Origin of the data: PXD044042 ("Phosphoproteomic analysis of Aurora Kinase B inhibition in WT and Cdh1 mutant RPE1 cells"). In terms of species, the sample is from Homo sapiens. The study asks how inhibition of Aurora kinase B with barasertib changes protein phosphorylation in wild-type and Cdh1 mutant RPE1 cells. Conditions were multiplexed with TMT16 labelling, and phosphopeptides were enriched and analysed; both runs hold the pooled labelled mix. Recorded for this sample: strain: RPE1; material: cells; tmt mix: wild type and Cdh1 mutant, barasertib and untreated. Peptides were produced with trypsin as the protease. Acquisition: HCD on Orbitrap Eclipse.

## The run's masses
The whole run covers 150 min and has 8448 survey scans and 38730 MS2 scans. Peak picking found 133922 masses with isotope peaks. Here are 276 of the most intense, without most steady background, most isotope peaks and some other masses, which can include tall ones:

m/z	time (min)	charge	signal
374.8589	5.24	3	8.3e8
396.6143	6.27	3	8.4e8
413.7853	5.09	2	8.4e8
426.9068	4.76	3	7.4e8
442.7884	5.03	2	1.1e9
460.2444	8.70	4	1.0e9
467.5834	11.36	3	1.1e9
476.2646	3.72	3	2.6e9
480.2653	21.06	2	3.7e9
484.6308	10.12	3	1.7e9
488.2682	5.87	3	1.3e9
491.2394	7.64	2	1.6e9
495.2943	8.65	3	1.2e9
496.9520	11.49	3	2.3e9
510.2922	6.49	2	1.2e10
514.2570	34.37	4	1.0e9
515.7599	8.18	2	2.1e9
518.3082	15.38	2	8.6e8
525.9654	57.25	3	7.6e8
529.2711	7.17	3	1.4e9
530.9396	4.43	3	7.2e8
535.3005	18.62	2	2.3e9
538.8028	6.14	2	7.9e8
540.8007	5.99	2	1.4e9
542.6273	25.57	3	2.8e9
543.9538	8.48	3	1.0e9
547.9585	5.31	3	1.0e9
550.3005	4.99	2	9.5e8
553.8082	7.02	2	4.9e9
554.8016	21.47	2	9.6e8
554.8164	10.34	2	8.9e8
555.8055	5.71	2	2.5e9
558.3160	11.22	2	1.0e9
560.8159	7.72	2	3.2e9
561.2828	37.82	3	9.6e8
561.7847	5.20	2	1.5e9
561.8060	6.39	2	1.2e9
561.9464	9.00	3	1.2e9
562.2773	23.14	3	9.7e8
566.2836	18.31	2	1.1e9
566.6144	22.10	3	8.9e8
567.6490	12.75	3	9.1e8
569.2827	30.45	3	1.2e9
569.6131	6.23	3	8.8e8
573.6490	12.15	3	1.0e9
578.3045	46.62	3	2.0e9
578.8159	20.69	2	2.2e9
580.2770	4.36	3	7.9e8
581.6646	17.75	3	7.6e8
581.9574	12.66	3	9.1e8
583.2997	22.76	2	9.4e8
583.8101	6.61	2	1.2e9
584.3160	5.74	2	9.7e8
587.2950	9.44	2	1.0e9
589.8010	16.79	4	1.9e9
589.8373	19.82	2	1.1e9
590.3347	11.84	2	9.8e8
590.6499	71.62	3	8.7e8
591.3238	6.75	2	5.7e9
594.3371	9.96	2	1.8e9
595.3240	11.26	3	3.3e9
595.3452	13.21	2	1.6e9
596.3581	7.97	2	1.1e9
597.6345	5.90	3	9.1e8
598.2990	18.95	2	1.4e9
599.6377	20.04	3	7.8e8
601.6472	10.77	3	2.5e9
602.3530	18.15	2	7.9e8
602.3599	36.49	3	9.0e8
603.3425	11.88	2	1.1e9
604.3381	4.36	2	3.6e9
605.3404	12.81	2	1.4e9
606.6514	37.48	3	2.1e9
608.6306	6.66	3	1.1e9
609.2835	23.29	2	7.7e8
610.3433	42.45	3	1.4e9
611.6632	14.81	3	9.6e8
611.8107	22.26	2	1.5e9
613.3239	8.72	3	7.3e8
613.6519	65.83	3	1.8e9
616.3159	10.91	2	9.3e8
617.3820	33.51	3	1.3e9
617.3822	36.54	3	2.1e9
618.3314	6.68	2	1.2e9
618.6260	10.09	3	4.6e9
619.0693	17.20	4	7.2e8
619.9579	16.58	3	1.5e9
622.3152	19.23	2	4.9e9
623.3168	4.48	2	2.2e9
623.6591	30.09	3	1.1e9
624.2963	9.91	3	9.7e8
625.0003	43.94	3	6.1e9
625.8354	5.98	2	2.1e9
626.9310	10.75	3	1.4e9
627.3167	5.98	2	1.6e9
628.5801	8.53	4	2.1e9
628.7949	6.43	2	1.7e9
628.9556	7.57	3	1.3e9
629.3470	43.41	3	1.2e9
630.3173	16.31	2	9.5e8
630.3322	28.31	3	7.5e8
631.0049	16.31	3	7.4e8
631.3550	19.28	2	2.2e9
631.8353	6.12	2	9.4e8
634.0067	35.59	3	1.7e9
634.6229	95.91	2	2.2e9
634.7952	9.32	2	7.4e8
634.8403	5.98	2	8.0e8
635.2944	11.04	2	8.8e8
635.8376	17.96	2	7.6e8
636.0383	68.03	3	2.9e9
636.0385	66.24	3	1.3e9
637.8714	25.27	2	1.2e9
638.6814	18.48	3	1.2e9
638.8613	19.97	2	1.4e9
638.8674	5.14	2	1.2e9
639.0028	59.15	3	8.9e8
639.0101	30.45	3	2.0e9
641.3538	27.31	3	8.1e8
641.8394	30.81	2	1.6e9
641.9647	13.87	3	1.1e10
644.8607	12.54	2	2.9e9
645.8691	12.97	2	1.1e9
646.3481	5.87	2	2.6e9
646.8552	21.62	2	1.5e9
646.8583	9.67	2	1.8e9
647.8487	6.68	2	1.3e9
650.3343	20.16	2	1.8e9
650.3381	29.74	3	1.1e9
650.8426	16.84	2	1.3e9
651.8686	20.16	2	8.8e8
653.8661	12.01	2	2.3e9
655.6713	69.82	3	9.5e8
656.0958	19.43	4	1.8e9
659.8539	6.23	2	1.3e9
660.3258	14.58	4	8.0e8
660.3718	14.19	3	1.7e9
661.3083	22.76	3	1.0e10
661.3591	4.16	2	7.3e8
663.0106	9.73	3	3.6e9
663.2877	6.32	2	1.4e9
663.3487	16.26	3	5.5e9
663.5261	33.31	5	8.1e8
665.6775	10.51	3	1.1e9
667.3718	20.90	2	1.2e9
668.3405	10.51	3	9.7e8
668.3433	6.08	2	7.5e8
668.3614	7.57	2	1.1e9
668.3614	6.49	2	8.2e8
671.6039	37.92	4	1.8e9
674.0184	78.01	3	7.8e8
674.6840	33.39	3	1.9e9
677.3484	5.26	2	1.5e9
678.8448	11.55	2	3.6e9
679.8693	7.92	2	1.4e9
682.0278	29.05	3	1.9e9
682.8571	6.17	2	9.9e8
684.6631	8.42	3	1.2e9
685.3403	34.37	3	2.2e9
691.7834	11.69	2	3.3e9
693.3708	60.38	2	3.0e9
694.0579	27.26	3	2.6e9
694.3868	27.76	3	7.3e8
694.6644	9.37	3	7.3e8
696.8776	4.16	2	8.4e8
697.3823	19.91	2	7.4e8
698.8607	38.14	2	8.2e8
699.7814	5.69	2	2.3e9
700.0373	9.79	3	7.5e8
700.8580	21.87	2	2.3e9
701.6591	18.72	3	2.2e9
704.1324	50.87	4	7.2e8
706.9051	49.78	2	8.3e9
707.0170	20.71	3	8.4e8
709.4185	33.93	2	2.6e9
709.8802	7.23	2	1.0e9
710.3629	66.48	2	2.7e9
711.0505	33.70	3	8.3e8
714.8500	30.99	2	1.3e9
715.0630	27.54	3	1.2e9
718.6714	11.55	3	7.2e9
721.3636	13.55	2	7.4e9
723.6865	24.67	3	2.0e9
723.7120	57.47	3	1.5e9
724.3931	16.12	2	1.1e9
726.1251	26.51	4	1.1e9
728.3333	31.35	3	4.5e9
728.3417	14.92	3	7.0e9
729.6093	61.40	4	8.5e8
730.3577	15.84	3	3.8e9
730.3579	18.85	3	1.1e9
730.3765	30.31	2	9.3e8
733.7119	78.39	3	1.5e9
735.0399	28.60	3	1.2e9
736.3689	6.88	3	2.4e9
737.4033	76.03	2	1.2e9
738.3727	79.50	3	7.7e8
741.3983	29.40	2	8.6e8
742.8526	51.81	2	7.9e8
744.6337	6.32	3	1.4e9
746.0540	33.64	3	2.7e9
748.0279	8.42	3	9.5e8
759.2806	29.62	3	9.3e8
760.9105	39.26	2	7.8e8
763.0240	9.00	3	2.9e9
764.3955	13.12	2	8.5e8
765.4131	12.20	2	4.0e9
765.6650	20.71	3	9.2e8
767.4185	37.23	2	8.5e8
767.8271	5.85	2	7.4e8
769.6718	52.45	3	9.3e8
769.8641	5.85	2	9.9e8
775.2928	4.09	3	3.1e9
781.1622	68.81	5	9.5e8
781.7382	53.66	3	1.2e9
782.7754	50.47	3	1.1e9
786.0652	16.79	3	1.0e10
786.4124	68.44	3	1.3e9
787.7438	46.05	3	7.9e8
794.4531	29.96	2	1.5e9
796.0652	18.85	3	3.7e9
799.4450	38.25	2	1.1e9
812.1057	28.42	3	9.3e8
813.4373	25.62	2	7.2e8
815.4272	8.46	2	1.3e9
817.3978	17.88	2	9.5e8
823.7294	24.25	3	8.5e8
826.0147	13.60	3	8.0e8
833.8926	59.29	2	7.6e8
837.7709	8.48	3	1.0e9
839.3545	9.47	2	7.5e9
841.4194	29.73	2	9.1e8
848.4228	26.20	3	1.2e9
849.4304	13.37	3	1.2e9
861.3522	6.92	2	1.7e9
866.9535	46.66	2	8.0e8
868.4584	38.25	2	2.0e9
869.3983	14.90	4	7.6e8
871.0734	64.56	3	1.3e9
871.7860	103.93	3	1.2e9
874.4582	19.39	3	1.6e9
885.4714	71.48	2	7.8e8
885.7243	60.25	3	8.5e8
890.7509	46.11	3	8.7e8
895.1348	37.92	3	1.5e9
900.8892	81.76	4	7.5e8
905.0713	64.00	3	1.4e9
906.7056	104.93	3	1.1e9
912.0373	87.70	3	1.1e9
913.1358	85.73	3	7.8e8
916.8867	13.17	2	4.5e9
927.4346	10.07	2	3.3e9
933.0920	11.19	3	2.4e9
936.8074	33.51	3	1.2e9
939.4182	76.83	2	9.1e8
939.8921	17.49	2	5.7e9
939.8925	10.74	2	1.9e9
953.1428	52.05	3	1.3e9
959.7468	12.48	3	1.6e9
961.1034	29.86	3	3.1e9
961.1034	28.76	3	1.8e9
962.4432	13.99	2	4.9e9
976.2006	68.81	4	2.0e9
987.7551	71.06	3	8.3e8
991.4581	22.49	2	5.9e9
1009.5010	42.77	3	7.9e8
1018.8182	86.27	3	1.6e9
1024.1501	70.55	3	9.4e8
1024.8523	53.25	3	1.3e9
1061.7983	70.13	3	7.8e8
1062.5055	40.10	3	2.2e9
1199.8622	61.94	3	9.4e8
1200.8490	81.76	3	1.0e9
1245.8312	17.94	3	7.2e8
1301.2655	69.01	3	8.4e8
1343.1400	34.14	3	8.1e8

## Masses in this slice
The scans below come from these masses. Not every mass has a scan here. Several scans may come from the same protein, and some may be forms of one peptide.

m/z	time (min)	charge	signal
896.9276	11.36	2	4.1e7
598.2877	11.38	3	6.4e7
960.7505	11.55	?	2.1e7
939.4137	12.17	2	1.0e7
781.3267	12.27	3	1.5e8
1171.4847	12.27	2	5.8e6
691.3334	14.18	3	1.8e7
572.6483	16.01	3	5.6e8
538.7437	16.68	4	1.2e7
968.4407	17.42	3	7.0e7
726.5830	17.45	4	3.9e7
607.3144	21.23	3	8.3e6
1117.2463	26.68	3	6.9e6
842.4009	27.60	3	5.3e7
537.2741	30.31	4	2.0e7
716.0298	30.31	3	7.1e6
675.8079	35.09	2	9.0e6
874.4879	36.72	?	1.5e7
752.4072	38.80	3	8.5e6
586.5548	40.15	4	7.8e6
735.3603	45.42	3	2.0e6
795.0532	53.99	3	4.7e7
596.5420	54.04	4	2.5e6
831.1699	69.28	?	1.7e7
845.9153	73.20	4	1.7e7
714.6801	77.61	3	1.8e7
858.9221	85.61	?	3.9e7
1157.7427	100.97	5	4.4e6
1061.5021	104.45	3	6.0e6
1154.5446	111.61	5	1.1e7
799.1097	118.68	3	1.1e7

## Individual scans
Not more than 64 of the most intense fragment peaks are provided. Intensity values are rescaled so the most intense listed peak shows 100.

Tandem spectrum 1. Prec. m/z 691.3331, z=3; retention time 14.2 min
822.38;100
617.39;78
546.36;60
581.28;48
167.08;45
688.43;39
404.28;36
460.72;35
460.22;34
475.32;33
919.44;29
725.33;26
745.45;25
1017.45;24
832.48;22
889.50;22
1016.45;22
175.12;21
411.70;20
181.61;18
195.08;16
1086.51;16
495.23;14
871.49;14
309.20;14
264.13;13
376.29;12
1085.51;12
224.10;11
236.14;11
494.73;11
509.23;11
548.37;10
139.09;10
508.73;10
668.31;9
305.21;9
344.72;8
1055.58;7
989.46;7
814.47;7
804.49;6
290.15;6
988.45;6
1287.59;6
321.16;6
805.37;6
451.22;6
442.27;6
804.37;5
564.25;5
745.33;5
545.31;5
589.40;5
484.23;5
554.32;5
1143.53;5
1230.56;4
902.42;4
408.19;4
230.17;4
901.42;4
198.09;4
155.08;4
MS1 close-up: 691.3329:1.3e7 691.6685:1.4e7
Matched peaks: 175.12 = y1; 290.15 = y2; 484.23 = y4; 581.28 = y5; 668.31 = y6; 725.33 = y7; 822.38 = y8; 411.70 = y8(2+); 919.44 = y9; 460.22 = y9(2+); 404.28 = b1; 475.32 = b2; 546.36 = b3; 617.39 = b4; 688.43 = b5; 745.45 = b6; 832.48 = b7; 889.50 = b8; 564.25 = y5-17; 804.37 = y8-18; 901.42 = y9-18; 451.22 = y9-18(2+); 988.45 = y10-98; 494.73 = y10-98(2+); 1085.51 = y11-98; 814.47 = b7-18; 871.49 = b8-18; 1055.58 = b10-98; 376.29 = a1; 589.40 = a4; 804.49 = a7; 155.08 = int GP; 305.21 = intact tag; 460.72 = y9(2+) M+1; 495.23 = y10-98(2+) M+1; 902.42 = y9-18 M+1; 989.46 = y10-98 M+1; 1086.51 = y11-98 M+1
Matches:
1. (tmtpro)-VAAAAGSGPS(ph)PPGSPGHDR (secure)

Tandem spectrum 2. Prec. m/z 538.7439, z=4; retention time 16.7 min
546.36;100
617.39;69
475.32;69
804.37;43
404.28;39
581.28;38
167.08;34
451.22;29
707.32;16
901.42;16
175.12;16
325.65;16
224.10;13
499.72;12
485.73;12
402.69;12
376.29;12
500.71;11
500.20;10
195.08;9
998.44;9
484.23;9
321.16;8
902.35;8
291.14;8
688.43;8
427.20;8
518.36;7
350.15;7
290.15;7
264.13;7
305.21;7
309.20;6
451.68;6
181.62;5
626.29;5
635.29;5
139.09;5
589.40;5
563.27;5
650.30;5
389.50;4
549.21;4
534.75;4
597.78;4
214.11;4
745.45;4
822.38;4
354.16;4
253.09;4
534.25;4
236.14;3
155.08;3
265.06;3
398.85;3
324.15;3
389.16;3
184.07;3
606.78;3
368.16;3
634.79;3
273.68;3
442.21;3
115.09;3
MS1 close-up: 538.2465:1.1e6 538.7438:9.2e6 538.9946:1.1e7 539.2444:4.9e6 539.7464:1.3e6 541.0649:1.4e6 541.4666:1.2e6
Against scan 1, this peptide measures about 79.97 Da heavier. The peaks in common include that scan's b3, b4, b5, b6, y1, y2, y4 and y5. Shifted by that mass, divided by the ion's charge: that scan's y8 to 902.35, y8(2+) to 451.68, y9(2+) to 500.20.
Matched peaks: 175.12 = y1; 290.15 = y2; 427.20 = y3; 214.11 = y3(2+); 484.23 = y4; 581.28 = y5; 291.14 = y5(2+); 902.35 = y8; 451.68 = y8(2+); 500.20 = y9(2+); 404.28 = b1; 475.32 = b2; 546.36 = b3; 617.39 = b4; 688.43 = b5; 745.45 = b6; 563.27 = y5-18; 650.30 = y6-98; 325.65 = y6-98(2+); 707.32 = y7-98; 354.16 = y7-98(2+); 804.37 = y8-98; 402.69 = y8-98(2+); 901.42 = y9-98; 451.22 = y9-98(2+); 376.29 = a1; 518.36 = a3; 589.40 = a4; 155.08 = int GP; 253.09 = int HD; 265.06 = int PS(ph); 305.21 = intact tag; 500.71 = y9(2+) M+1
Matches:
1. (tmtpro)-VAAAAGSGPS(ph)PPGS(ph)PGHDR (favoured)
2. (tmtpro)-VAAAAGS(ph)GPSPPGS(ph)PGHDR (outside chance)
These differ only in where the modification sits.

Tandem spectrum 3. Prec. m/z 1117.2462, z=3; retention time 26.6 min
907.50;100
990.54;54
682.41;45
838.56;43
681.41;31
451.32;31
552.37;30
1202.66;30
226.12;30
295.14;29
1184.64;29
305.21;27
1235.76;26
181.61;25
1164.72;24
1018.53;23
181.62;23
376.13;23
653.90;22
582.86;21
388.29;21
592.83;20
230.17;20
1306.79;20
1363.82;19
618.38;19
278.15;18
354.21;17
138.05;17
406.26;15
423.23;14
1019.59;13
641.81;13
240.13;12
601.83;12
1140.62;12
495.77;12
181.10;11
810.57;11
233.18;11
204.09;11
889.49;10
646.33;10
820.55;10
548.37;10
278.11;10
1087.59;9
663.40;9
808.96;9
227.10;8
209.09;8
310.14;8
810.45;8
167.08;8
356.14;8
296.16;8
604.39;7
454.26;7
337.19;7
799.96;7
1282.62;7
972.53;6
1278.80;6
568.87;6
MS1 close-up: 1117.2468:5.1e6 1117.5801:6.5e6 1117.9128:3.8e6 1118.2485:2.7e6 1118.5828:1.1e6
Matched peaks: no assignments
Matches: none found

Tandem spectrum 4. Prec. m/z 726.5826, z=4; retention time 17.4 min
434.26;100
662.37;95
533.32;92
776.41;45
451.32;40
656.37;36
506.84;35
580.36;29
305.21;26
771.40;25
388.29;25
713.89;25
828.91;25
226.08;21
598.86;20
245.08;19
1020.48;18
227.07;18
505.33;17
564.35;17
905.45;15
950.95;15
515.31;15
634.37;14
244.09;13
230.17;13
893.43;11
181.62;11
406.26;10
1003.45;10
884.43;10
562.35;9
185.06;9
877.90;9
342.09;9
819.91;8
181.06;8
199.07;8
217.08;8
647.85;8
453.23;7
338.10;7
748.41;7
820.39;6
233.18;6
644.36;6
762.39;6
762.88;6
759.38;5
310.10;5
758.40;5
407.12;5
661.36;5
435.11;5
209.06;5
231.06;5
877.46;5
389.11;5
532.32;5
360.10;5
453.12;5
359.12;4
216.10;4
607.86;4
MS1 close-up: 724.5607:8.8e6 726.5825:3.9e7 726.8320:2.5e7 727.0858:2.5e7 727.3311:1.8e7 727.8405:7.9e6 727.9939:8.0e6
Matched peaks: 451.32 = y1; 580.36 = y2; 506.84 = y3(2+); 564.35 = y4(2+); 647.85 = y5(2+); 762.88 = y7(2+); 820.39 = y8(2+); 877.90 = y9(2+); 434.26 = b1; 533.32 = b2; 662.37 = b3; 776.41 = b4; 905.45 = b5; 1020.48 = b6; 562.35 = y2-18; 598.86 = y5-98(2+); 656.37 = y6-98(2+); 713.89 = y7-98(2+); 771.40 = y8-98(2+); 828.91 = y9-98(2+); 893.43 = y10-98(2+); 950.95 = y11-98(2+); 515.31 = b2-18; 644.36 = b3-18; 758.40 = b4-18; 759.38 = b4-17; 1003.45 = b6-17; 406.26 = a1; 505.33 = a2; 634.37 = a3; 748.41 = a4; 877.46 = a5; 216.10 = int EN-28; 217.08 = int ED-28; 226.08 = int EN-18; 227.07 = int ED-18; 231.06 = int DD; 244.09 = int EN; 245.08 = int ED; 342.09 = int DED-18; 359.12 = int NED; 360.10 = int DED; 305.21 = intact tag
Matches:
1. (tmtpro)-EVENEDEDDDDS(ph)DK(tmtpro)EK(tmtpro) (secure)

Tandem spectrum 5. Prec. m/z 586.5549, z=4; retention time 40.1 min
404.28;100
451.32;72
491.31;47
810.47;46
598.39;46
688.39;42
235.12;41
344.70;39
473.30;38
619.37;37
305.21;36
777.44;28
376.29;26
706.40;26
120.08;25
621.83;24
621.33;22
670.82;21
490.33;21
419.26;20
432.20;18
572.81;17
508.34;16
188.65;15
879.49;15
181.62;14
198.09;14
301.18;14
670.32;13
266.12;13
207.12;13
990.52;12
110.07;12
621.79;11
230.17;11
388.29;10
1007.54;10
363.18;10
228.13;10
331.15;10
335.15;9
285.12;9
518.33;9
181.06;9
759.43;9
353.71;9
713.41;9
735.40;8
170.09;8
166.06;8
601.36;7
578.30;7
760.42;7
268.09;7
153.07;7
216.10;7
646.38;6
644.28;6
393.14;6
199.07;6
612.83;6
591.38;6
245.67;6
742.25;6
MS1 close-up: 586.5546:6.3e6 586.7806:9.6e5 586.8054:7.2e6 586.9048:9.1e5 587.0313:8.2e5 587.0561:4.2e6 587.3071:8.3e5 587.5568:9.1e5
Matched peaks: 451.32 = y1; 598.39 = y2; 713.41 = y3; 810.47 = y4; 621.79 = y7(2+); 670.32 = y8(2+); 404.28 = b1; 491.31 = b2; 619.37 = b3; 706.40 = b4; 777.44 = b5; 879.49 = y5-98; 1007.54 = y6-98; 572.81 = y7-98(2+); 621.33 = y8-98(2+); 473.30 = b2-18; 601.36 = b3-18; 688.39 = b4-18; 759.43 = b5-18; 760.42 = b5-17; 376.29 = a1; 591.38 = a3; 198.09 = int SQ-18; 207.12 = int PH-28; 216.10 = int SQ; 228.13 = int LN; 235.12 = int PH; 266.12 = int HQ; 363.18 = int PHQ; 742.25 = int PHQS(ph)PD; 110.07 = imm H; 120.08 = imm F; 305.21 = intact tag; 621.83 = y8-98(2+) M+1; 670.82 = y8(2+) M+1
Matches:
1. (tmtpro)-VSQSALNPHQS(ph)PDFK(tmtpro) (secure)

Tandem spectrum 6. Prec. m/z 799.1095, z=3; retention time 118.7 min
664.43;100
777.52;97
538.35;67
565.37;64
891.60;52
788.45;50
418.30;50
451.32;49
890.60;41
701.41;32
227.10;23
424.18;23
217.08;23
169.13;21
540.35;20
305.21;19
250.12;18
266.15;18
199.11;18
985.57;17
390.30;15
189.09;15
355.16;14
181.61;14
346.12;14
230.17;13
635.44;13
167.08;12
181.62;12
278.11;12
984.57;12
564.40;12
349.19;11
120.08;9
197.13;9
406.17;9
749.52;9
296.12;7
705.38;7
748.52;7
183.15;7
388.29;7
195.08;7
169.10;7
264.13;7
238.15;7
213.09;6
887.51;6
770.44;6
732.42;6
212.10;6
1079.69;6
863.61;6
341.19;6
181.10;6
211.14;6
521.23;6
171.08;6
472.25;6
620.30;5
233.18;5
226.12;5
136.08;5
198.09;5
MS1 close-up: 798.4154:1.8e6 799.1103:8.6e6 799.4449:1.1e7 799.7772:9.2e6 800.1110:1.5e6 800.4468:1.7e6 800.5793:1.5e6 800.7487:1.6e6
Matched peaks: 451.32 = y1; 538.35 = y2; 701.41 = y3; 788.45 = y4; 887.51 = y5; 984.57 = y6; 418.30 = b1; 565.37 = b2; 664.43 = b3; 777.52 = b4; 890.60 = b5; 770.44 = y4-18; 390.30 = a1; 749.52 = a4; 169.13 = int PV-28; 183.15 = int LP-28; 197.13 = int PV; 199.11 = int PE-28; 211.14 = int LP; 227.10 = int PE; 355.16 = int PEQ; 120.08 = imm F; 136.08 = imm Y; 305.21 = intact tag
Matches:
1. (tmtpro)-LFVLLPEQS(ph)PVSYSK(tmtpro) (secure)

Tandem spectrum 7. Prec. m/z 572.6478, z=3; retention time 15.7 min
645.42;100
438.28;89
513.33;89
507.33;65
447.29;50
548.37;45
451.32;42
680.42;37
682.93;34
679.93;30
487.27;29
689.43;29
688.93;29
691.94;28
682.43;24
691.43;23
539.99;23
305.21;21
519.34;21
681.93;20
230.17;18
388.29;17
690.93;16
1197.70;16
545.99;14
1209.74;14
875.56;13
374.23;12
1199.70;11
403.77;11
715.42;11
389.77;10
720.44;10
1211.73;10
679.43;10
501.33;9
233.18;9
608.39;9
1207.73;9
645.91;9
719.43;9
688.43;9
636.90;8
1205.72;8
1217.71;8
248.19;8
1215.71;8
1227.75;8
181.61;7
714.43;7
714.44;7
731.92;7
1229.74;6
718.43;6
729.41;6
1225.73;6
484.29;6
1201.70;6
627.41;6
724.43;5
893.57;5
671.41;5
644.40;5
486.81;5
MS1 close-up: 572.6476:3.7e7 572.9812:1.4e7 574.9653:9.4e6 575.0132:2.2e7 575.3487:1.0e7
Matched peaks: 451.32 = y1; 548.37 = y2; 645.42 = y3; 627.41 = y3-18; 714.44 = y4-98; 539.99 = prec-98(3+); 305.21 = intact tag
Matches:
1. (tmtpro)-IIEM(ox)PS(ph)PPK(tmtpro) (uncertain)

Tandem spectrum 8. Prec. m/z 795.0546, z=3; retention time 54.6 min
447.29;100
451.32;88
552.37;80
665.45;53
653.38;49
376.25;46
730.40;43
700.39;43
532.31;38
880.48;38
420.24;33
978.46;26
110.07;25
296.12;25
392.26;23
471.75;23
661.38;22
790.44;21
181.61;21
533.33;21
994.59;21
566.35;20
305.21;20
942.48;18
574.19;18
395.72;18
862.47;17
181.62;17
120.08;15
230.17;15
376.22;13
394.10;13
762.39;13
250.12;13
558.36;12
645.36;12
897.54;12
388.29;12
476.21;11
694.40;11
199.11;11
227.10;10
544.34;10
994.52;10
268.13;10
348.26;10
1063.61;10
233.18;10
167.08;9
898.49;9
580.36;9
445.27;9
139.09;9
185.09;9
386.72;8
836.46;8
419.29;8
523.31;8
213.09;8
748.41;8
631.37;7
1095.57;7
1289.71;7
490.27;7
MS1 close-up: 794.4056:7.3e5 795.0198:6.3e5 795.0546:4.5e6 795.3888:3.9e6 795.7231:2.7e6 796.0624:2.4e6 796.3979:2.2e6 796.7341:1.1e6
Matched peaks: 451.32 = y1; 566.35 = y2; 653.38 = y3; 790.44 = y4; 395.72 = y4(2+); 994.52 = y6; 1095.57 = y7; 420.24 = b1; 533.33 = b2; 661.38 = b3; 386.72 = y4-18(2+); 730.40 = b4-98; 942.48 = b6-98; 762.39 = prec-98(3+); 110.07 = imm H; 120.08 = imm F; 305.21 = intact tag
Matches:
1. (tmtpro)-DLQS(ph)PDFTTGFHSDK(tmtpro) (secure)

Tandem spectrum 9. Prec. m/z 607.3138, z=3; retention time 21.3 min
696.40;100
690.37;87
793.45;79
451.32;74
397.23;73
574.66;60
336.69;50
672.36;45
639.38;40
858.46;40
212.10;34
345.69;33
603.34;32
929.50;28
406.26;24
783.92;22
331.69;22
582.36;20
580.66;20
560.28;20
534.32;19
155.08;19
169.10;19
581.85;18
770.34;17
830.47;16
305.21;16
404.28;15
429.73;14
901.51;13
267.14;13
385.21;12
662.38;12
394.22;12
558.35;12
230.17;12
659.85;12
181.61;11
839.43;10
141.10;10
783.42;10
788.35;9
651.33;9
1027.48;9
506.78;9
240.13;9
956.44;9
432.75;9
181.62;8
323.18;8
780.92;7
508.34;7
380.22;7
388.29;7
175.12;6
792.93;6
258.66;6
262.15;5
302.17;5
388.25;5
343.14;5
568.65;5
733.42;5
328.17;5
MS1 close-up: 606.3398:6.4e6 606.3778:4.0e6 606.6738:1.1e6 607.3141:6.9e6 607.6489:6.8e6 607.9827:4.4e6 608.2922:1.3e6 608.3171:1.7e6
Matched peaks: 451.32 = y1; 582.36 = y2; 639.38 = y3; 696.40 = y4; 793.45 = y5; 397.23 = y5(2+); 432.75 = y6(2+); 406.26 = b1; 534.32 = b2; 788.35 = b4; 956.44 = b6; 1027.48 = b7; 603.34 = b3-98; 690.37 = b4-98; 770.34 = b4-18; 858.46 = b6-98; 929.50 = b7-98; 574.66 = prec-98(3+); 141.10 = int PA-28; 155.08 = int PG; 169.10 = int PA; 212.10 = int PGG; 240.13 = int PAA; 343.14 = int PGGM; 305.21 = intact tag
Matches:
1. (tmtpro)-TQS(ph)SPAAPGGMK(tmtpro) (probable)
2. (tmtpro)-TQSS(ph)PAAPGGMK(tmtpro) (outside chance)
These differ only in where the modification sits.

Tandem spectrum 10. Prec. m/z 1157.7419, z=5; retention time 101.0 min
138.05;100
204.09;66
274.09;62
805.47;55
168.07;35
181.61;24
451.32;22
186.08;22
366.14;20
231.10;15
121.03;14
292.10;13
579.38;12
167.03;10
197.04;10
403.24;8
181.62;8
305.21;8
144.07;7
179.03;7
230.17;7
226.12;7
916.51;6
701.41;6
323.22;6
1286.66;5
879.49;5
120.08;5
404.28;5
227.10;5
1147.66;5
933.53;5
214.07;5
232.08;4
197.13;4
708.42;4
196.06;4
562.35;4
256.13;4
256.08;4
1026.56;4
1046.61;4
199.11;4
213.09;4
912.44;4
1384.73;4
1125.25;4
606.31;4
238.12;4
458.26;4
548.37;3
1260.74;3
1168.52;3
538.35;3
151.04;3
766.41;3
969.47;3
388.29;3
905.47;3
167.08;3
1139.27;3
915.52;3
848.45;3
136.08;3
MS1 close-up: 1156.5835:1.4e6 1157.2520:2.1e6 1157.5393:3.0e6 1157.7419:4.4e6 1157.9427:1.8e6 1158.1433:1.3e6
Matched peaks: no assignments
Matches: unassigned

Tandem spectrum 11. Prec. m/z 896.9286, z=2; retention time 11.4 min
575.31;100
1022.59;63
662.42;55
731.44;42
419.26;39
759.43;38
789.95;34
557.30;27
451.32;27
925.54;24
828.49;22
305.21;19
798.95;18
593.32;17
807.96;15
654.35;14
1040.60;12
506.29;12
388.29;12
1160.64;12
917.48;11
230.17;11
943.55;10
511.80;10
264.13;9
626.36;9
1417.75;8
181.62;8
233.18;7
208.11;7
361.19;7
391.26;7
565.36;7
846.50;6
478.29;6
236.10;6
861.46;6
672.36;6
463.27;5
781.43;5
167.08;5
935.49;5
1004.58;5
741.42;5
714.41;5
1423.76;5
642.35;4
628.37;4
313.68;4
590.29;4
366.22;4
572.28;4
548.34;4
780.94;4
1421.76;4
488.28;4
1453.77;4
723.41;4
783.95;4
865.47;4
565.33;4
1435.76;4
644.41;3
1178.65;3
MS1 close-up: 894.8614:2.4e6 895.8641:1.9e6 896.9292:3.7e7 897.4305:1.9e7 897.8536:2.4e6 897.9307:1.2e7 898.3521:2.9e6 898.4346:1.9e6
Matched peaks: 451.32 = y1; 565.36 = y2; 662.42 = y3; 419.26 = b1; 506.29 = b2; 548.34 = y2-17; 644.41 = y3-18; 731.44 = y4-98; 828.49 = y5-98; 925.54 = y6-98; 463.27 = y6-98(2+); 1022.59 = y7-98; 511.80 = y7-98(2+); 488.28 = b2-18; 575.31 = b3-98; 672.36 = b4-98; 391.26 = a1; 478.29 = a2; 305.21 = intact tag
Matches:
1. (tmtpro)-NSS(ph)PPPS(ph)PNK(tmtpro) (secure)

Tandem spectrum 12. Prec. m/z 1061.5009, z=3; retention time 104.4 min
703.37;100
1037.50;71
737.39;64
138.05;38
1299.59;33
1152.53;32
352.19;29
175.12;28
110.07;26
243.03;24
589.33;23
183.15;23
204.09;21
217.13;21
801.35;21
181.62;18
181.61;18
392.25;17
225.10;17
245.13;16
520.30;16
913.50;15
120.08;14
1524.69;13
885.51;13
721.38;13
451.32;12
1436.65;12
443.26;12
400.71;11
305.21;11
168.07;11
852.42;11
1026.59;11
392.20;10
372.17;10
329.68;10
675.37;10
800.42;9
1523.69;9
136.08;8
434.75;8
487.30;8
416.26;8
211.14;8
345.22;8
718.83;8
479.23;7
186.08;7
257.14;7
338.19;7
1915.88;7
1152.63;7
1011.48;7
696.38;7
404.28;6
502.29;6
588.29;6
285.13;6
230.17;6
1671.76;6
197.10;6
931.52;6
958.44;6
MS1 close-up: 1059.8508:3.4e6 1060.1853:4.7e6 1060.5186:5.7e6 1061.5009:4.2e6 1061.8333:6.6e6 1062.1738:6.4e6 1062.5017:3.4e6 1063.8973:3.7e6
Matched peaks: 175.12 = y1; 345.22 = y3; 416.26 = y4; 487.30 = y5; 737.39 = y7; 852.42 = y8; 1037.50 = y10; 1152.53 = y11; 1299.59 = y12; 1436.65 = y13; 718.83 = y13(2+); 1523.69 = y14; 392.25 = b1; 520.30 = b2; 801.35 = b4; 1011.48 = b6; 502.29 = b2-18; 589.33 = b3-98; 703.37 = b4-98; 800.42 = b5-98; 913.50 = b6-98; 1026.59 = b7-98; 183.15 = int PI-28; 197.10 = int SH-28; 211.14 = int PI; 217.13 = int PF-28; 225.10 = int SH; 245.13 = int PF; 257.14 = int HF-28; 285.13 = int HF; 372.17 = int FSH; 392.20 = int PFF; 479.23 = int SPFF; 110.07 = imm H; 120.08 = imm F; 136.08 = imm Y; 305.21 = intact tag; 1524.69 = y14 M+1
Matches:
1. (tmtpro)-SQS(ph)NPILGSPFFSHFDGQDSYAAAVR (secure)

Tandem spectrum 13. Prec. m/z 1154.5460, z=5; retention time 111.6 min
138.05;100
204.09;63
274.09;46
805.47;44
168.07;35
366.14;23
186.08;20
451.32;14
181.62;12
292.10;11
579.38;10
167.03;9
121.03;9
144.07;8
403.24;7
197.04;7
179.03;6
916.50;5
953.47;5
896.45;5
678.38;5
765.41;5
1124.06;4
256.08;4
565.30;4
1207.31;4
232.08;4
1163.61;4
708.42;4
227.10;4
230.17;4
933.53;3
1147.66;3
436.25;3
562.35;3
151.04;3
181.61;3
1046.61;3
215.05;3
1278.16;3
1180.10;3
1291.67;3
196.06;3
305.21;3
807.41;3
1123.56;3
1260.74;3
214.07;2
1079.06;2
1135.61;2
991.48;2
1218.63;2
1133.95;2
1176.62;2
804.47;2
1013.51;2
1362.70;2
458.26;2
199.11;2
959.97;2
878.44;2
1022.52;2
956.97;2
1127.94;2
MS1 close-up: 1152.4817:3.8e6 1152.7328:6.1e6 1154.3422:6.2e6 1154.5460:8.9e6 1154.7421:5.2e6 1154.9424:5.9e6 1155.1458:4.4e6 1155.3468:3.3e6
Matched peaks: no assignments
Matches: none found

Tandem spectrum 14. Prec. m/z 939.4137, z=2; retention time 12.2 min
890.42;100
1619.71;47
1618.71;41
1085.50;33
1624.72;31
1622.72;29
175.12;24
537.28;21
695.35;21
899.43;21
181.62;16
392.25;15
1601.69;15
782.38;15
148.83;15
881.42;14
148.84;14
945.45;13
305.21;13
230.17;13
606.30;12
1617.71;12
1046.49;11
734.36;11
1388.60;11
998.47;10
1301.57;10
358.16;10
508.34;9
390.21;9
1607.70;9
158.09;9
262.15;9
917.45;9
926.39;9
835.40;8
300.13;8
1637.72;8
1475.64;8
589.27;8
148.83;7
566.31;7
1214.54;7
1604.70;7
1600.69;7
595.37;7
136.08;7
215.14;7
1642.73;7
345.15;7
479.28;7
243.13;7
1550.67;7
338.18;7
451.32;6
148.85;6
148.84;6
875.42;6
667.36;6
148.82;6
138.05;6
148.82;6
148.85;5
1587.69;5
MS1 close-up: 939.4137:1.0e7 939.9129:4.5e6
Matched peaks: 175.12 = y1; 262.15 = y2; 390.21 = y3; 537.28 = y4; 392.25 = b1; 479.28 = b2; 566.31 = b3; 695.35 = b4; 782.38 = b5; 945.45 = b6; 1046.49 = b7; 158.09 = y1-17; 606.30 = y5-98; 734.36 = y6-98; 835.40 = y7-98; 998.47 = y8-98; 1085.50 = y9-98; 1214.54 = y10-98; 1301.57 = y11-98; 1388.60 = y12-98; 667.36 = a4; 917.45 = a6; 890.42 = prec-98(2+); 136.08 = imm Y; 305.21 = intact tag
Matches:
1. (tmtpro)-SSSESYTQS(ph)FQSR (secure)

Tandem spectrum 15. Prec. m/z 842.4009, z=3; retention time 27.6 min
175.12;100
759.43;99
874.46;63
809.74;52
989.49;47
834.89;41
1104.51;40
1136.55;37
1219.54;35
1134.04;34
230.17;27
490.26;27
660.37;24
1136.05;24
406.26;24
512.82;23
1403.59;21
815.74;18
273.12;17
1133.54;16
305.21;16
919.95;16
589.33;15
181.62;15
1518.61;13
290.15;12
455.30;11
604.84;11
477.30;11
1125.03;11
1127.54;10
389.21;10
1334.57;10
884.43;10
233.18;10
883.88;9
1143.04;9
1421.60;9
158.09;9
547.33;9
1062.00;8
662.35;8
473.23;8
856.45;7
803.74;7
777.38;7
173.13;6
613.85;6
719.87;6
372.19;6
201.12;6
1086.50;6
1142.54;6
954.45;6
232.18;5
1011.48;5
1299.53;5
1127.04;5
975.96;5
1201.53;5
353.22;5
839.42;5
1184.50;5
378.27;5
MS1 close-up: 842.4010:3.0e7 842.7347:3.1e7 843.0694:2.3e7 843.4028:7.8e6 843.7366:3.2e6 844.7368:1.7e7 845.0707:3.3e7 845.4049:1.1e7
Matched peaks: 175.12 = y1; 290.15 = y2; 389.21 = y3; 490.26 = y4; 589.33 = y5; 660.37 = y6; 759.43 = y7; 874.46 = y8; 989.49 = y9; 1104.51 = y10; 1219.54 = y11; 1334.57 = y12; 406.26 = b1; 477.30 = b2; 455.30 = b3(2+); 512.82 = b4(2+); 883.88 = b10(2+); 158.09 = y1-17; 273.12 = y2-17; 372.19 = y3-17; 473.23 = y4-17; 856.45 = y8-18; 1086.50 = y10-18; 1201.53 = y11-18; 1403.59 = y13-98; 1518.61 = y14-98; 975.96 = y15-98(2+); 1011.48 = y16-98(2+); 547.33 = b5-98(2+); 604.84 = b6-98(2+); 662.35 = b7-98(2+); 719.87 = b8-98(2+); 777.38 = b9-98(2+); 834.89 = b10-98(2+); 884.43 = b11-98(2+); 919.95 = b12-98(2+); 1127.04 = b16-98(2+); 378.27 = a1; 809.74 = prec-98(3+); 173.13 = int VT-28; 201.12 = int VT; 305.21 = intact tag; 1127.54 = b16-98(2+) M+1
Matches:
1. (tmtpro)-TAK(tmtpro)DS(ph)DDDDDVAVTVDR (secure)

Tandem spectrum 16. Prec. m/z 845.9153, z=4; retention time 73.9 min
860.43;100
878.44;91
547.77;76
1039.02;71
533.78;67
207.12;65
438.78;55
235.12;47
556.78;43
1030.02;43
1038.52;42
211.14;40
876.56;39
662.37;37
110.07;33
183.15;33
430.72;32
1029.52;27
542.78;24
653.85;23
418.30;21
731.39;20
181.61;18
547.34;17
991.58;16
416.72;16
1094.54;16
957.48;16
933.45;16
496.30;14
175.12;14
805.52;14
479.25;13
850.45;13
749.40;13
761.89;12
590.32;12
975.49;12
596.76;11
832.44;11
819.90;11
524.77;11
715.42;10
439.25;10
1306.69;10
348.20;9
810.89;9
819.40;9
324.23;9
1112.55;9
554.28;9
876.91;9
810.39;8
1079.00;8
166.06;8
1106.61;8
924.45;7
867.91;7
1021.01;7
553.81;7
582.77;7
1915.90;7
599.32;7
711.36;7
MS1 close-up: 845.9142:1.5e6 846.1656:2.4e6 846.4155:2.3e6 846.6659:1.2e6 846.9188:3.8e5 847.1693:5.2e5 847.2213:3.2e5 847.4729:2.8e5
Matched peaks: 175.12 = y1; 805.52 = y4; 876.56 = y5; 438.78 = y5(2+); 991.58 = y6; 496.30 = y6(2+); 1106.61 = y7; 553.81 = y7(2+); 1306.69 = y9; 653.85 = y9(2+); 711.36 = y10(2+); 761.89 = y11(2+); 819.40 = y12(2+); 876.91 = y13(2+); 933.45 = y14(2+); 1038.52 = y16(2+); 418.30 = b1; 547.34 = b2; 662.37 = b3; 596.76 = b7(2+); 810.39 = y12-18(2+); 867.91 = y13-18(2+); 924.45 = y14-18(2+); 1029.52 = y16-18(2+); 1030.02 = y16-17(2+); 731.39 = b4-98; 860.43 = b5-98; 957.48 = b6-98; 1094.54 = b7-98; 547.77 = b7-98(2+); 183.15 = int IP-28; 207.12 = int PH-28; 211.14 = int IP; 235.12 = int PH; 324.23 = int IPL; 348.20 = int PHI; 439.25 = int PLID; 554.28 = int PLIDD; 110.07 = imm H; 810.89 = y12-18(2+) M+1; 819.90 = y12(2+) M+1; 1039.02 = y16(2+) M+1
Matches:
1. (tmtpro)-IEDS(ph)EPHIPLIDDTDAEDDAPTK(tmtpro)R (favoured)
2. (tmtpro)-IEDSEPHIPLIDDT(ph)DAEDDAPTK(tmtpro)R (outside chance)
These differ only in where the modification sits.

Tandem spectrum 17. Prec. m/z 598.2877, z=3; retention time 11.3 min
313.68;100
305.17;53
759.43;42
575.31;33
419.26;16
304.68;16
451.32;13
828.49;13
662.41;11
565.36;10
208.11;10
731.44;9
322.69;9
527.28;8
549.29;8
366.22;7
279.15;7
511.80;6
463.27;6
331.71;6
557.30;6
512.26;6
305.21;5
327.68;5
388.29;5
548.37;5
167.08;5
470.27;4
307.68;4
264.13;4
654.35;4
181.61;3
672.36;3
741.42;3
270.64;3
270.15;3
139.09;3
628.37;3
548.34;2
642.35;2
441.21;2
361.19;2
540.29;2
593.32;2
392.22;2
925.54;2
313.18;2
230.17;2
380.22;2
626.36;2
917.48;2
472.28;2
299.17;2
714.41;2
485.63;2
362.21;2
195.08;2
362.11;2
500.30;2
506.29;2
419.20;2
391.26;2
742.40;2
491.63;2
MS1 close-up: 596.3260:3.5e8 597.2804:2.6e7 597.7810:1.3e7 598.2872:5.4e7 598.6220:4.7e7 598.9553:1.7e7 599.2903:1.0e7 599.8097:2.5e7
Same neutral mass as scan 11, in a different charge state and at about the same time. Recurring here: scan 11's b1, b2, y1, y2 and y3.
Matched peaks: 451.32 = y1; 565.36 = y2; 662.41 = y3; 331.71 = y3(2+); 512.26 = y6(2+); 419.26 = b1; 506.29 = b2; 548.34 = y2-17; 731.44 = y4-98; 366.22 = y4-98(2+); 828.49 = y5-98; 925.54 = y6-98; 463.27 = y6-98(2+); 511.80 = y7-98(2+); 575.31 = b3-98; 672.36 = b4-98; 391.26 = a1; 362.11 = int S(ph)PP; 305.21 = intact tag
Matches:
1. (tmtpro)-NSS(ph)PPPS(ph)PNK(tmtpro) (secure)

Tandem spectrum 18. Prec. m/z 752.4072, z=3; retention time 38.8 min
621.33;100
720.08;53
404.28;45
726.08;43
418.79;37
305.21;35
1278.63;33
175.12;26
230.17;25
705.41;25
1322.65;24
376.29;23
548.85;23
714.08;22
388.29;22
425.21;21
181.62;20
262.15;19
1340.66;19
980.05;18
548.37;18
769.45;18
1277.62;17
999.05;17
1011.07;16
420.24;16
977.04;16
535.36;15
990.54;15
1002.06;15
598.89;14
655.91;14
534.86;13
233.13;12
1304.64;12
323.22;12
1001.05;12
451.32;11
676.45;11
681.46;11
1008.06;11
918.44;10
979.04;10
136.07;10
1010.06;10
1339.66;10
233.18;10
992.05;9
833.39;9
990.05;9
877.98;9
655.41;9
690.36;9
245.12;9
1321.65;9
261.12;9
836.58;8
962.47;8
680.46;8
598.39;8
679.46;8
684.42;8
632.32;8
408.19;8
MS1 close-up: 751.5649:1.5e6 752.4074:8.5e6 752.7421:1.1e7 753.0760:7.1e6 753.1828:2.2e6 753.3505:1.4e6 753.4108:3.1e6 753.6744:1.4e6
Matched peaks: 175.12 = y1; 262.15 = y2; 425.21 = y3; 621.33 = y5; 404.28 = b1; 836.58 = b2; 418.79 = b2(2+); 548.85 = b4(2+); 598.39 = b5(2+); 655.41 = b6(2+); 245.12 = y2-17; 408.19 = y3-17; 690.36 = y6-98; 962.47 = y9-98; 1321.65 = y12-98; 376.29 = a1; 136.07 = imm Y; 305.21 = intact tag; 655.91 = b6(2+) M+1
Matches:
1. (tmtpro)-VK(tmtpro)PYVNGTS(ph)PVYSR (probable)

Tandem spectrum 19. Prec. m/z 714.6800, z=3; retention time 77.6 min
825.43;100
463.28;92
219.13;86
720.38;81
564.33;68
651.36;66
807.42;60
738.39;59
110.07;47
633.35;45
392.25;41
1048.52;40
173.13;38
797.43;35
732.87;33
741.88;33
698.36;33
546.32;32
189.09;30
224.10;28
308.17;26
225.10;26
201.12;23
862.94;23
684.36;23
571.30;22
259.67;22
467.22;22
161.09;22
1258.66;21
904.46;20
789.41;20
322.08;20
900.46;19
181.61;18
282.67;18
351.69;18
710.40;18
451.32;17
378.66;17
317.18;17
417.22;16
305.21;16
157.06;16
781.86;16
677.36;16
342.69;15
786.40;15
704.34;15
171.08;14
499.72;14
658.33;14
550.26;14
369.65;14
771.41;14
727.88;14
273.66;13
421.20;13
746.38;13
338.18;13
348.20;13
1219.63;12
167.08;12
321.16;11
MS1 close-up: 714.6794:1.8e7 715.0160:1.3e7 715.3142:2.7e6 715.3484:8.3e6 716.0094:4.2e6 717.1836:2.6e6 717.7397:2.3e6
Matched peaks: 219.13 = y2; 786.40 = y7; 392.25 = b1; 463.28 = b2; 564.33 = b3; 651.36 = b4; 738.39 = b5; 825.43 = b6; 201.12 = y2-18; 1219.63 = y12-98; 546.32 = b3-18; 633.35 = b4-18; 720.38 = b5-18; 807.42 = b6-18; 1048.52 = b9-98; 1258.66 = b11-98; 698.36 = b12-98(2+); 741.88 = b13-98(2+); 781.86 = b13-18(2+); 862.94 = b15-98(2+); 710.40 = a5; 797.43 = a6; 161.09 = int TS-28; 171.08 = int TS-18; 189.09 = int TS; 225.10 = int HS; 322.08 = int PGS(ph); 338.18 = int LHS; 348.20 = int PLH; 467.22 = int HSLE; 677.36 = int PLHSLE; 110.07 = imm H; 305.21 = intact tag
Matches:
1. (tmtpro)-SATSSSPGS(ph)PLHSLETSL (probable)
2. (tmtpro)-SATSSSPGS(ph)PIHSLETSL (outside chance)
I/L variants: identical fragment masses.

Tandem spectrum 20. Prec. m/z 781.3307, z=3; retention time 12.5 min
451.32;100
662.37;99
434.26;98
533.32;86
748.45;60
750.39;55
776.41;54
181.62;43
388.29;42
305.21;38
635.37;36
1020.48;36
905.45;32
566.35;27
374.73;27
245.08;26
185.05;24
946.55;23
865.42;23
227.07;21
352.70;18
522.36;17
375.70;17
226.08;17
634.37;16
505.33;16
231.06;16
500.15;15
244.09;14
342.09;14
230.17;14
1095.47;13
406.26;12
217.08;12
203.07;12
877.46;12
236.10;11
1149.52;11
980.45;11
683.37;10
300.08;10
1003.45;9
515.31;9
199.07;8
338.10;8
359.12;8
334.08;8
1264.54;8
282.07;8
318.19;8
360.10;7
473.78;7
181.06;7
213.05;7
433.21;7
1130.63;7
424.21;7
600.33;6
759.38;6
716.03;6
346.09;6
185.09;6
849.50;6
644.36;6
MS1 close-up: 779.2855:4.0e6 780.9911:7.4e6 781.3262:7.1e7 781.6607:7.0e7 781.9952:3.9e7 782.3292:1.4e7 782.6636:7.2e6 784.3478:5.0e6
Against scan 4, the neutral mass is about 561.33 Da lighter. Recurring here: scan 4's b1, b2, b3, b4, b5, b6 and y1.
Matched peaks: 451.32 = y1; 566.35 = y2; 434.26 = b1; 533.32 = b2; 662.37 = b3; 776.41 = b4; 905.45 = b5; 1020.48 = b6; 1149.52 = b7; 1264.54 = b8; 635.37 = y3-98; 318.19 = y3-98(2+); 750.39 = y4-98; 375.70 = y4-98(2+); 865.42 = y5-98; 433.21 = y5-98(2+); 980.45 = y6-98; 1095.47 = y7-98; 515.31 = b2-18; 644.36 = b3-18; 759.38 = b4-17; 1003.45 = b6-17; 406.26 = a1; 505.33 = a2; 634.37 = a3; 877.46 = a5; 203.07 = int DD-28; 217.08 = int ED-28; 226.08 = int EN-18; 227.07 = int ED-18; 231.06 = int DD; 244.09 = int EN; 245.08 = int ED; 342.09 = int DED-18; 346.09 = int DDD; 359.12 = int NED; 360.10 = int DED; 305.21 = intact tag
Matches:
1. (tmtpro)-EVENEDEDDDDS(ph)DK(tmtpro) (secure)

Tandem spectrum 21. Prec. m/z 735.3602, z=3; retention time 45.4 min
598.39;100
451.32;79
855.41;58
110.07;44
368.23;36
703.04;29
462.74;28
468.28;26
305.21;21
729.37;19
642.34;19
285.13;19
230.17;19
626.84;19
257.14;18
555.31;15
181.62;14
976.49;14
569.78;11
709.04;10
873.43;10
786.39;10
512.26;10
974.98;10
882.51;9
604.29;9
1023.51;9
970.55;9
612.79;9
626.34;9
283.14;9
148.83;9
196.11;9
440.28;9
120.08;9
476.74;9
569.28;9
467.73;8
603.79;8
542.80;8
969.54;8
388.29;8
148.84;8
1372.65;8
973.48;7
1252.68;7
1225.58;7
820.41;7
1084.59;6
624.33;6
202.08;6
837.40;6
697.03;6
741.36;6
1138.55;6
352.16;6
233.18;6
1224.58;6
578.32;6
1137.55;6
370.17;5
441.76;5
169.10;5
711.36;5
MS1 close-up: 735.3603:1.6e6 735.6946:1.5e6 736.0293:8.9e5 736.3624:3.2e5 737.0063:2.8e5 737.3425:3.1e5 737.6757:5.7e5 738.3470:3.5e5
Matched peaks: 451.32 = y1; 598.39 = y2; 368.23 = y3(2+); 882.51 = y4; 441.76 = y4(2+); 969.54 = y5; 626.34 = y8(2+); 468.28 = b1; 555.31 = b2; 642.34 = b3; 729.37 = b4; 786.39 = b5; 624.33 = b3-18; 711.36 = b4-18; 855.41 = b6-98; 1023.51 = b8-98; 1137.55 = b9-98; 1224.58 = b10-98; 440.28 = a1; 169.10 = int PA; 202.08 = int NS; 257.14 = int FH-28; 283.14 = int PAN; 285.13 = int FH; 370.17 = int PANS; 110.07 = imm H; 120.08 = imm F; 305.21 = intact tag; 970.55 = y5 M+1; 1138.55 = b9-98 M+1; 1225.58 = b10-98 M+1
Matches:
1. (tmtpro)-YSSSGS(ph)PANSFHFK(tmtpro) (secure)

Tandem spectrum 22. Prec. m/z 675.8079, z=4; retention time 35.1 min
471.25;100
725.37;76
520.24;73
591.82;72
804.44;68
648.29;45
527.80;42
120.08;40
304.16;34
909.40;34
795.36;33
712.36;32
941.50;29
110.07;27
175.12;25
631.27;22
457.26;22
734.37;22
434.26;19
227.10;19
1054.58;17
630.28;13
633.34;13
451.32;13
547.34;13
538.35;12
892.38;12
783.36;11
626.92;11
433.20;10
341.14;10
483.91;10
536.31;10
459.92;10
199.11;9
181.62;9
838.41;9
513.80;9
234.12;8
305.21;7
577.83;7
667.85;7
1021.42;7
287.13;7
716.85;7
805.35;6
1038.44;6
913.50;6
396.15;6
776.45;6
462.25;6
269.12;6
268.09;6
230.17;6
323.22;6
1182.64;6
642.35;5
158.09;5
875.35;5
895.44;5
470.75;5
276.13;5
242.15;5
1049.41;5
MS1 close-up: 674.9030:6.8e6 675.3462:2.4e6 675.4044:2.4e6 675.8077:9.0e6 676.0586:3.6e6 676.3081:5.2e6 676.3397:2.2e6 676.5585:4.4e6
Matched peaks: 175.12 = y1; 304.16 = y2; 433.20 = y3; 520.24 = y4; 648.29 = y5; 795.36 = y6; 909.40 = y7; 1038.44 = y8; 434.26 = b1; 547.34 = b2; 804.44 = b4; 941.50 = b5; 471.25 = b5(2+); 1054.58 = b6; 527.80 = b6(2+); 1182.64 = b7; 591.82 = b7(2+); 642.35 = b8(2+); 783.36 = b10(2+); 158.09 = y1-17; 287.13 = y2-17; 630.28 = y5-18; 631.27 = y5-17; 892.38 = y7-17; 1021.42 = y8-17; 462.25 = b5-18(2+); 633.34 = b8-18(2+); 734.37 = b10-98(2+); 776.45 = a4; 913.50 = a5; 199.11 = int PE-28; 227.10 = int PE; 242.15 = int IQ; 276.13 = int FQ; 341.14 = int PEN; 110.07 = imm H; 120.08 = imm F; 305.21 = intact tag
Matches:
1. (tmtpro)-ELEQHIQTS(ph)DPENFQSEER (favoured)
2. (tmtpro)-ELEQHIQT(ph)SDPENFQSEER (outside chance)
These differ only in where the modification sits.

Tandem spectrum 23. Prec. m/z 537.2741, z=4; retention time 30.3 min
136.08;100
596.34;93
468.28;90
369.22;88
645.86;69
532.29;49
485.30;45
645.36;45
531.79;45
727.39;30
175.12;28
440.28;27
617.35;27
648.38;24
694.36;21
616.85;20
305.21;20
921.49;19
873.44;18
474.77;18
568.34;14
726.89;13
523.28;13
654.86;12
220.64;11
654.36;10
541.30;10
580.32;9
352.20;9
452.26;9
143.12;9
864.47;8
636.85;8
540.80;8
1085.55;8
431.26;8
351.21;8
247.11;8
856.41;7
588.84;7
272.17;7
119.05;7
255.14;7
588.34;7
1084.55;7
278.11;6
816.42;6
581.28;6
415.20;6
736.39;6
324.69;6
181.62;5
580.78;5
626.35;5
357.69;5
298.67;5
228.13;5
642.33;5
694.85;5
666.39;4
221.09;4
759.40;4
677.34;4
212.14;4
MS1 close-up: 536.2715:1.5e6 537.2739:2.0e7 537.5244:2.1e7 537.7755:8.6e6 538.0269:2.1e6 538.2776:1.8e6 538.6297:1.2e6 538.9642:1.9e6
Matched peaks: 175.12 = y1; 272.17 = y2; 369.22 = y3; 580.78 = y10(2+); 468.28 = b1; 596.34 = b2; 759.40 = b3; 816.42 = b4; 873.44 = b5; 255.14 = y2-17; 351.21 = y3-18; 352.20 = y3-17; 452.26 = y4-98; 648.38 = y6-98; 324.69 = y6-98(2+); 431.26 = y8-98(2+); 474.77 = y9-98(2+); 531.79 = y10-98(2+); 588.34 = y11-98(2+); 616.85 = y12-98(2+); 645.36 = y13-98(2+); 726.89 = y14-98(2+); 856.41 = b5-17; 440.28 = a1; 568.34 = a2; 221.09 = int YG; 228.13 = int LN; 278.11 = int YGG; 415.20 = int NSGR; 136.08 = imm Y; 305.21 = intact tag; 532.29 = y10-98(2+) M+1; 581.28 = y10(2+) M+1; 588.84 = y11-98(2+) M+1; 617.35 = y12-98(2+) M+1; 645.86 = y13-98(2+) M+1
Matches:
1. (tmtpro)-YQYGGLNSGRPVT(ph)PPR (secure)

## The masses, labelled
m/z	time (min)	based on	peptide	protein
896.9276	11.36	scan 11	(tmtpro)-NSS(ph)PPPS(ph)PNK(tmtpro)	ATP2B1
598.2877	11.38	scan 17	(tmtpro)-NSS(ph)PPPS(ph)PNK(tmtpro)	ATP2B1
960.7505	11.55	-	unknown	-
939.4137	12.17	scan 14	(tmtpro)-SSSESYTQS(ph)FQSR	PI4K2A
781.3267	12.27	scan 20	(tmtpro)-EVENEDEDDDDS(ph)DK(tmtpro)	BCCIP
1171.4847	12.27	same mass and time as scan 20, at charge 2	(tmtpro)-EVENEDEDDDDS(ph)DK(tmtpro)	BCCIP
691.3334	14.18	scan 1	(tmtpro)-VAAAAGSGPS(ph)PPGSPGHDR	PI4K2A
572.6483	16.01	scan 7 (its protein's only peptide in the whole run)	(tmtpro)-IIEM(ox)PS(ph)PPK(tmtpro) (only a guess)	ENO4, if the peptide is right (rests on one peptide)
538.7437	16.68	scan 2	(tmtpro)-VAAAAGSGPS(ph)PPGS(ph)PGHDR (site uncertain)	PI4K2A
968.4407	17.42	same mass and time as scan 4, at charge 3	(tmtpro)-EVENEDEDDDDS(ph)DK(tmtpro)EK(tmtpro)	BCCIP
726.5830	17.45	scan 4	(tmtpro)-EVENEDEDDDDS(ph)DK(tmtpro)EK(tmtpro)	BCCIP
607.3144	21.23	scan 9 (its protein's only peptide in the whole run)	(tmtpro)-TQS(ph)SPAAPGGMK(tmtpro) (site uncertain)	HDAC5 (rests on one peptide)
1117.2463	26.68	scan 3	unknown	-
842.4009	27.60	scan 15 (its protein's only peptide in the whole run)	(tmtpro)-TAK(tmtpro)DS(ph)DDDDDVAVTVDR	STX1A (rests on one peptide)
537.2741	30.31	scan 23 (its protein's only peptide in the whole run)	(tmtpro)-YQYGGLNSGRPVT(ph)PPR	PPP1CB (rests on one peptide)
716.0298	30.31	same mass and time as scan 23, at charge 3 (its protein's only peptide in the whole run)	(tmtpro)-YQYGGLNSGRPVT(ph)PPR	PPP1CB (rests on one peptide)
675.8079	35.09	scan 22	(tmtpro)-ELEQHIQTS(ph)DPENFQSEER (site uncertain)	USP47
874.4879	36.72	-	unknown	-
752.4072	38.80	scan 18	(tmtpro)-VK(tmtpro)PYVNGTS(ph)PVYSR	IBTK
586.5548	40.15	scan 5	(tmtpro)-VSQSALNPHQS(ph)PDFK(tmtpro)	MAP3K20
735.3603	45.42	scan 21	(tmtpro)-YSSSGS(ph)PANSFHFK(tmtpro)	EEF2K
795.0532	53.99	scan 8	(tmtpro)-DLQS(ph)PDFTTGFHSDK(tmtpro)	IBTK
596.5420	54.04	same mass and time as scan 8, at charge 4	(tmtpro)-DLQS(ph)PDFTTGFHSDK(tmtpro)	IBTK
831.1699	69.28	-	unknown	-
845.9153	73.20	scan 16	(tmtpro)-IEDS(ph)EPHIPLIDDTDAEDDAPTK(tmtpro)R (site uncertain)	ATP2B1
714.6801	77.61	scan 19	(tmtpro)-SATSSSPGS(ph)PLHSLETSL	ATP2B1 (or a close relative)
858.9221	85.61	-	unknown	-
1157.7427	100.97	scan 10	unknown	-
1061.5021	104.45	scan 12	(tmtpro)-SQS(ph)NPILGSPFFSHFDGQDSYAAAVR	MAP3K20
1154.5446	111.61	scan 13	unknown	-
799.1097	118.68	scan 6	(tmtpro)-LFVLLPEQS(ph)PVSYSK(tmtpro)	USP47

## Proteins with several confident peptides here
- Scans 1, 2 and 14: 2 peptides of Phosphatidylinositol 4-kinase type 2-alpha (PI4K2A, Q9BTU6). These scans cover residues 38-56 and 460-472 of its 479 residues.
- Scans 4 and 20: 2 peptides of BRCA2 and CDKN1A-interacting protein (BCCIP, Q9P287). These scans cover residues 31-46 of its 314 residues.
- Scans 5 and 12: 2 peptides of Mitogen-activated protein kinase kinase kinase 20 (MAP3K20, Q9NYL2). These scans cover residues 591-616 and 717-731 of its 800 residues.
- Scans 6 and 22: 2 peptides of Ubiquitin carboxyl-terminal hydrolase 47 (USP47, Q96K76). These scans cover residues 824-838 and 925-943 of its 1375 residues.
- Scans 8 and 18: 2 peptides of Inhibitor of Bruton tyrosine kinase (IBTK, Q9P2D0). These scans cover residues 1042-1056 and 1061-1074 of its 1353 residues.
- Scans 11, 16, 17 and 19: 3 peptides of Plasma membrane calcium-transporting ATPase 1 (ATP2B1, P20020). These scans cover residues 1152-1185 and 1203-1220 of its 1220 residues. 1 of the peptides could also come from a close relative.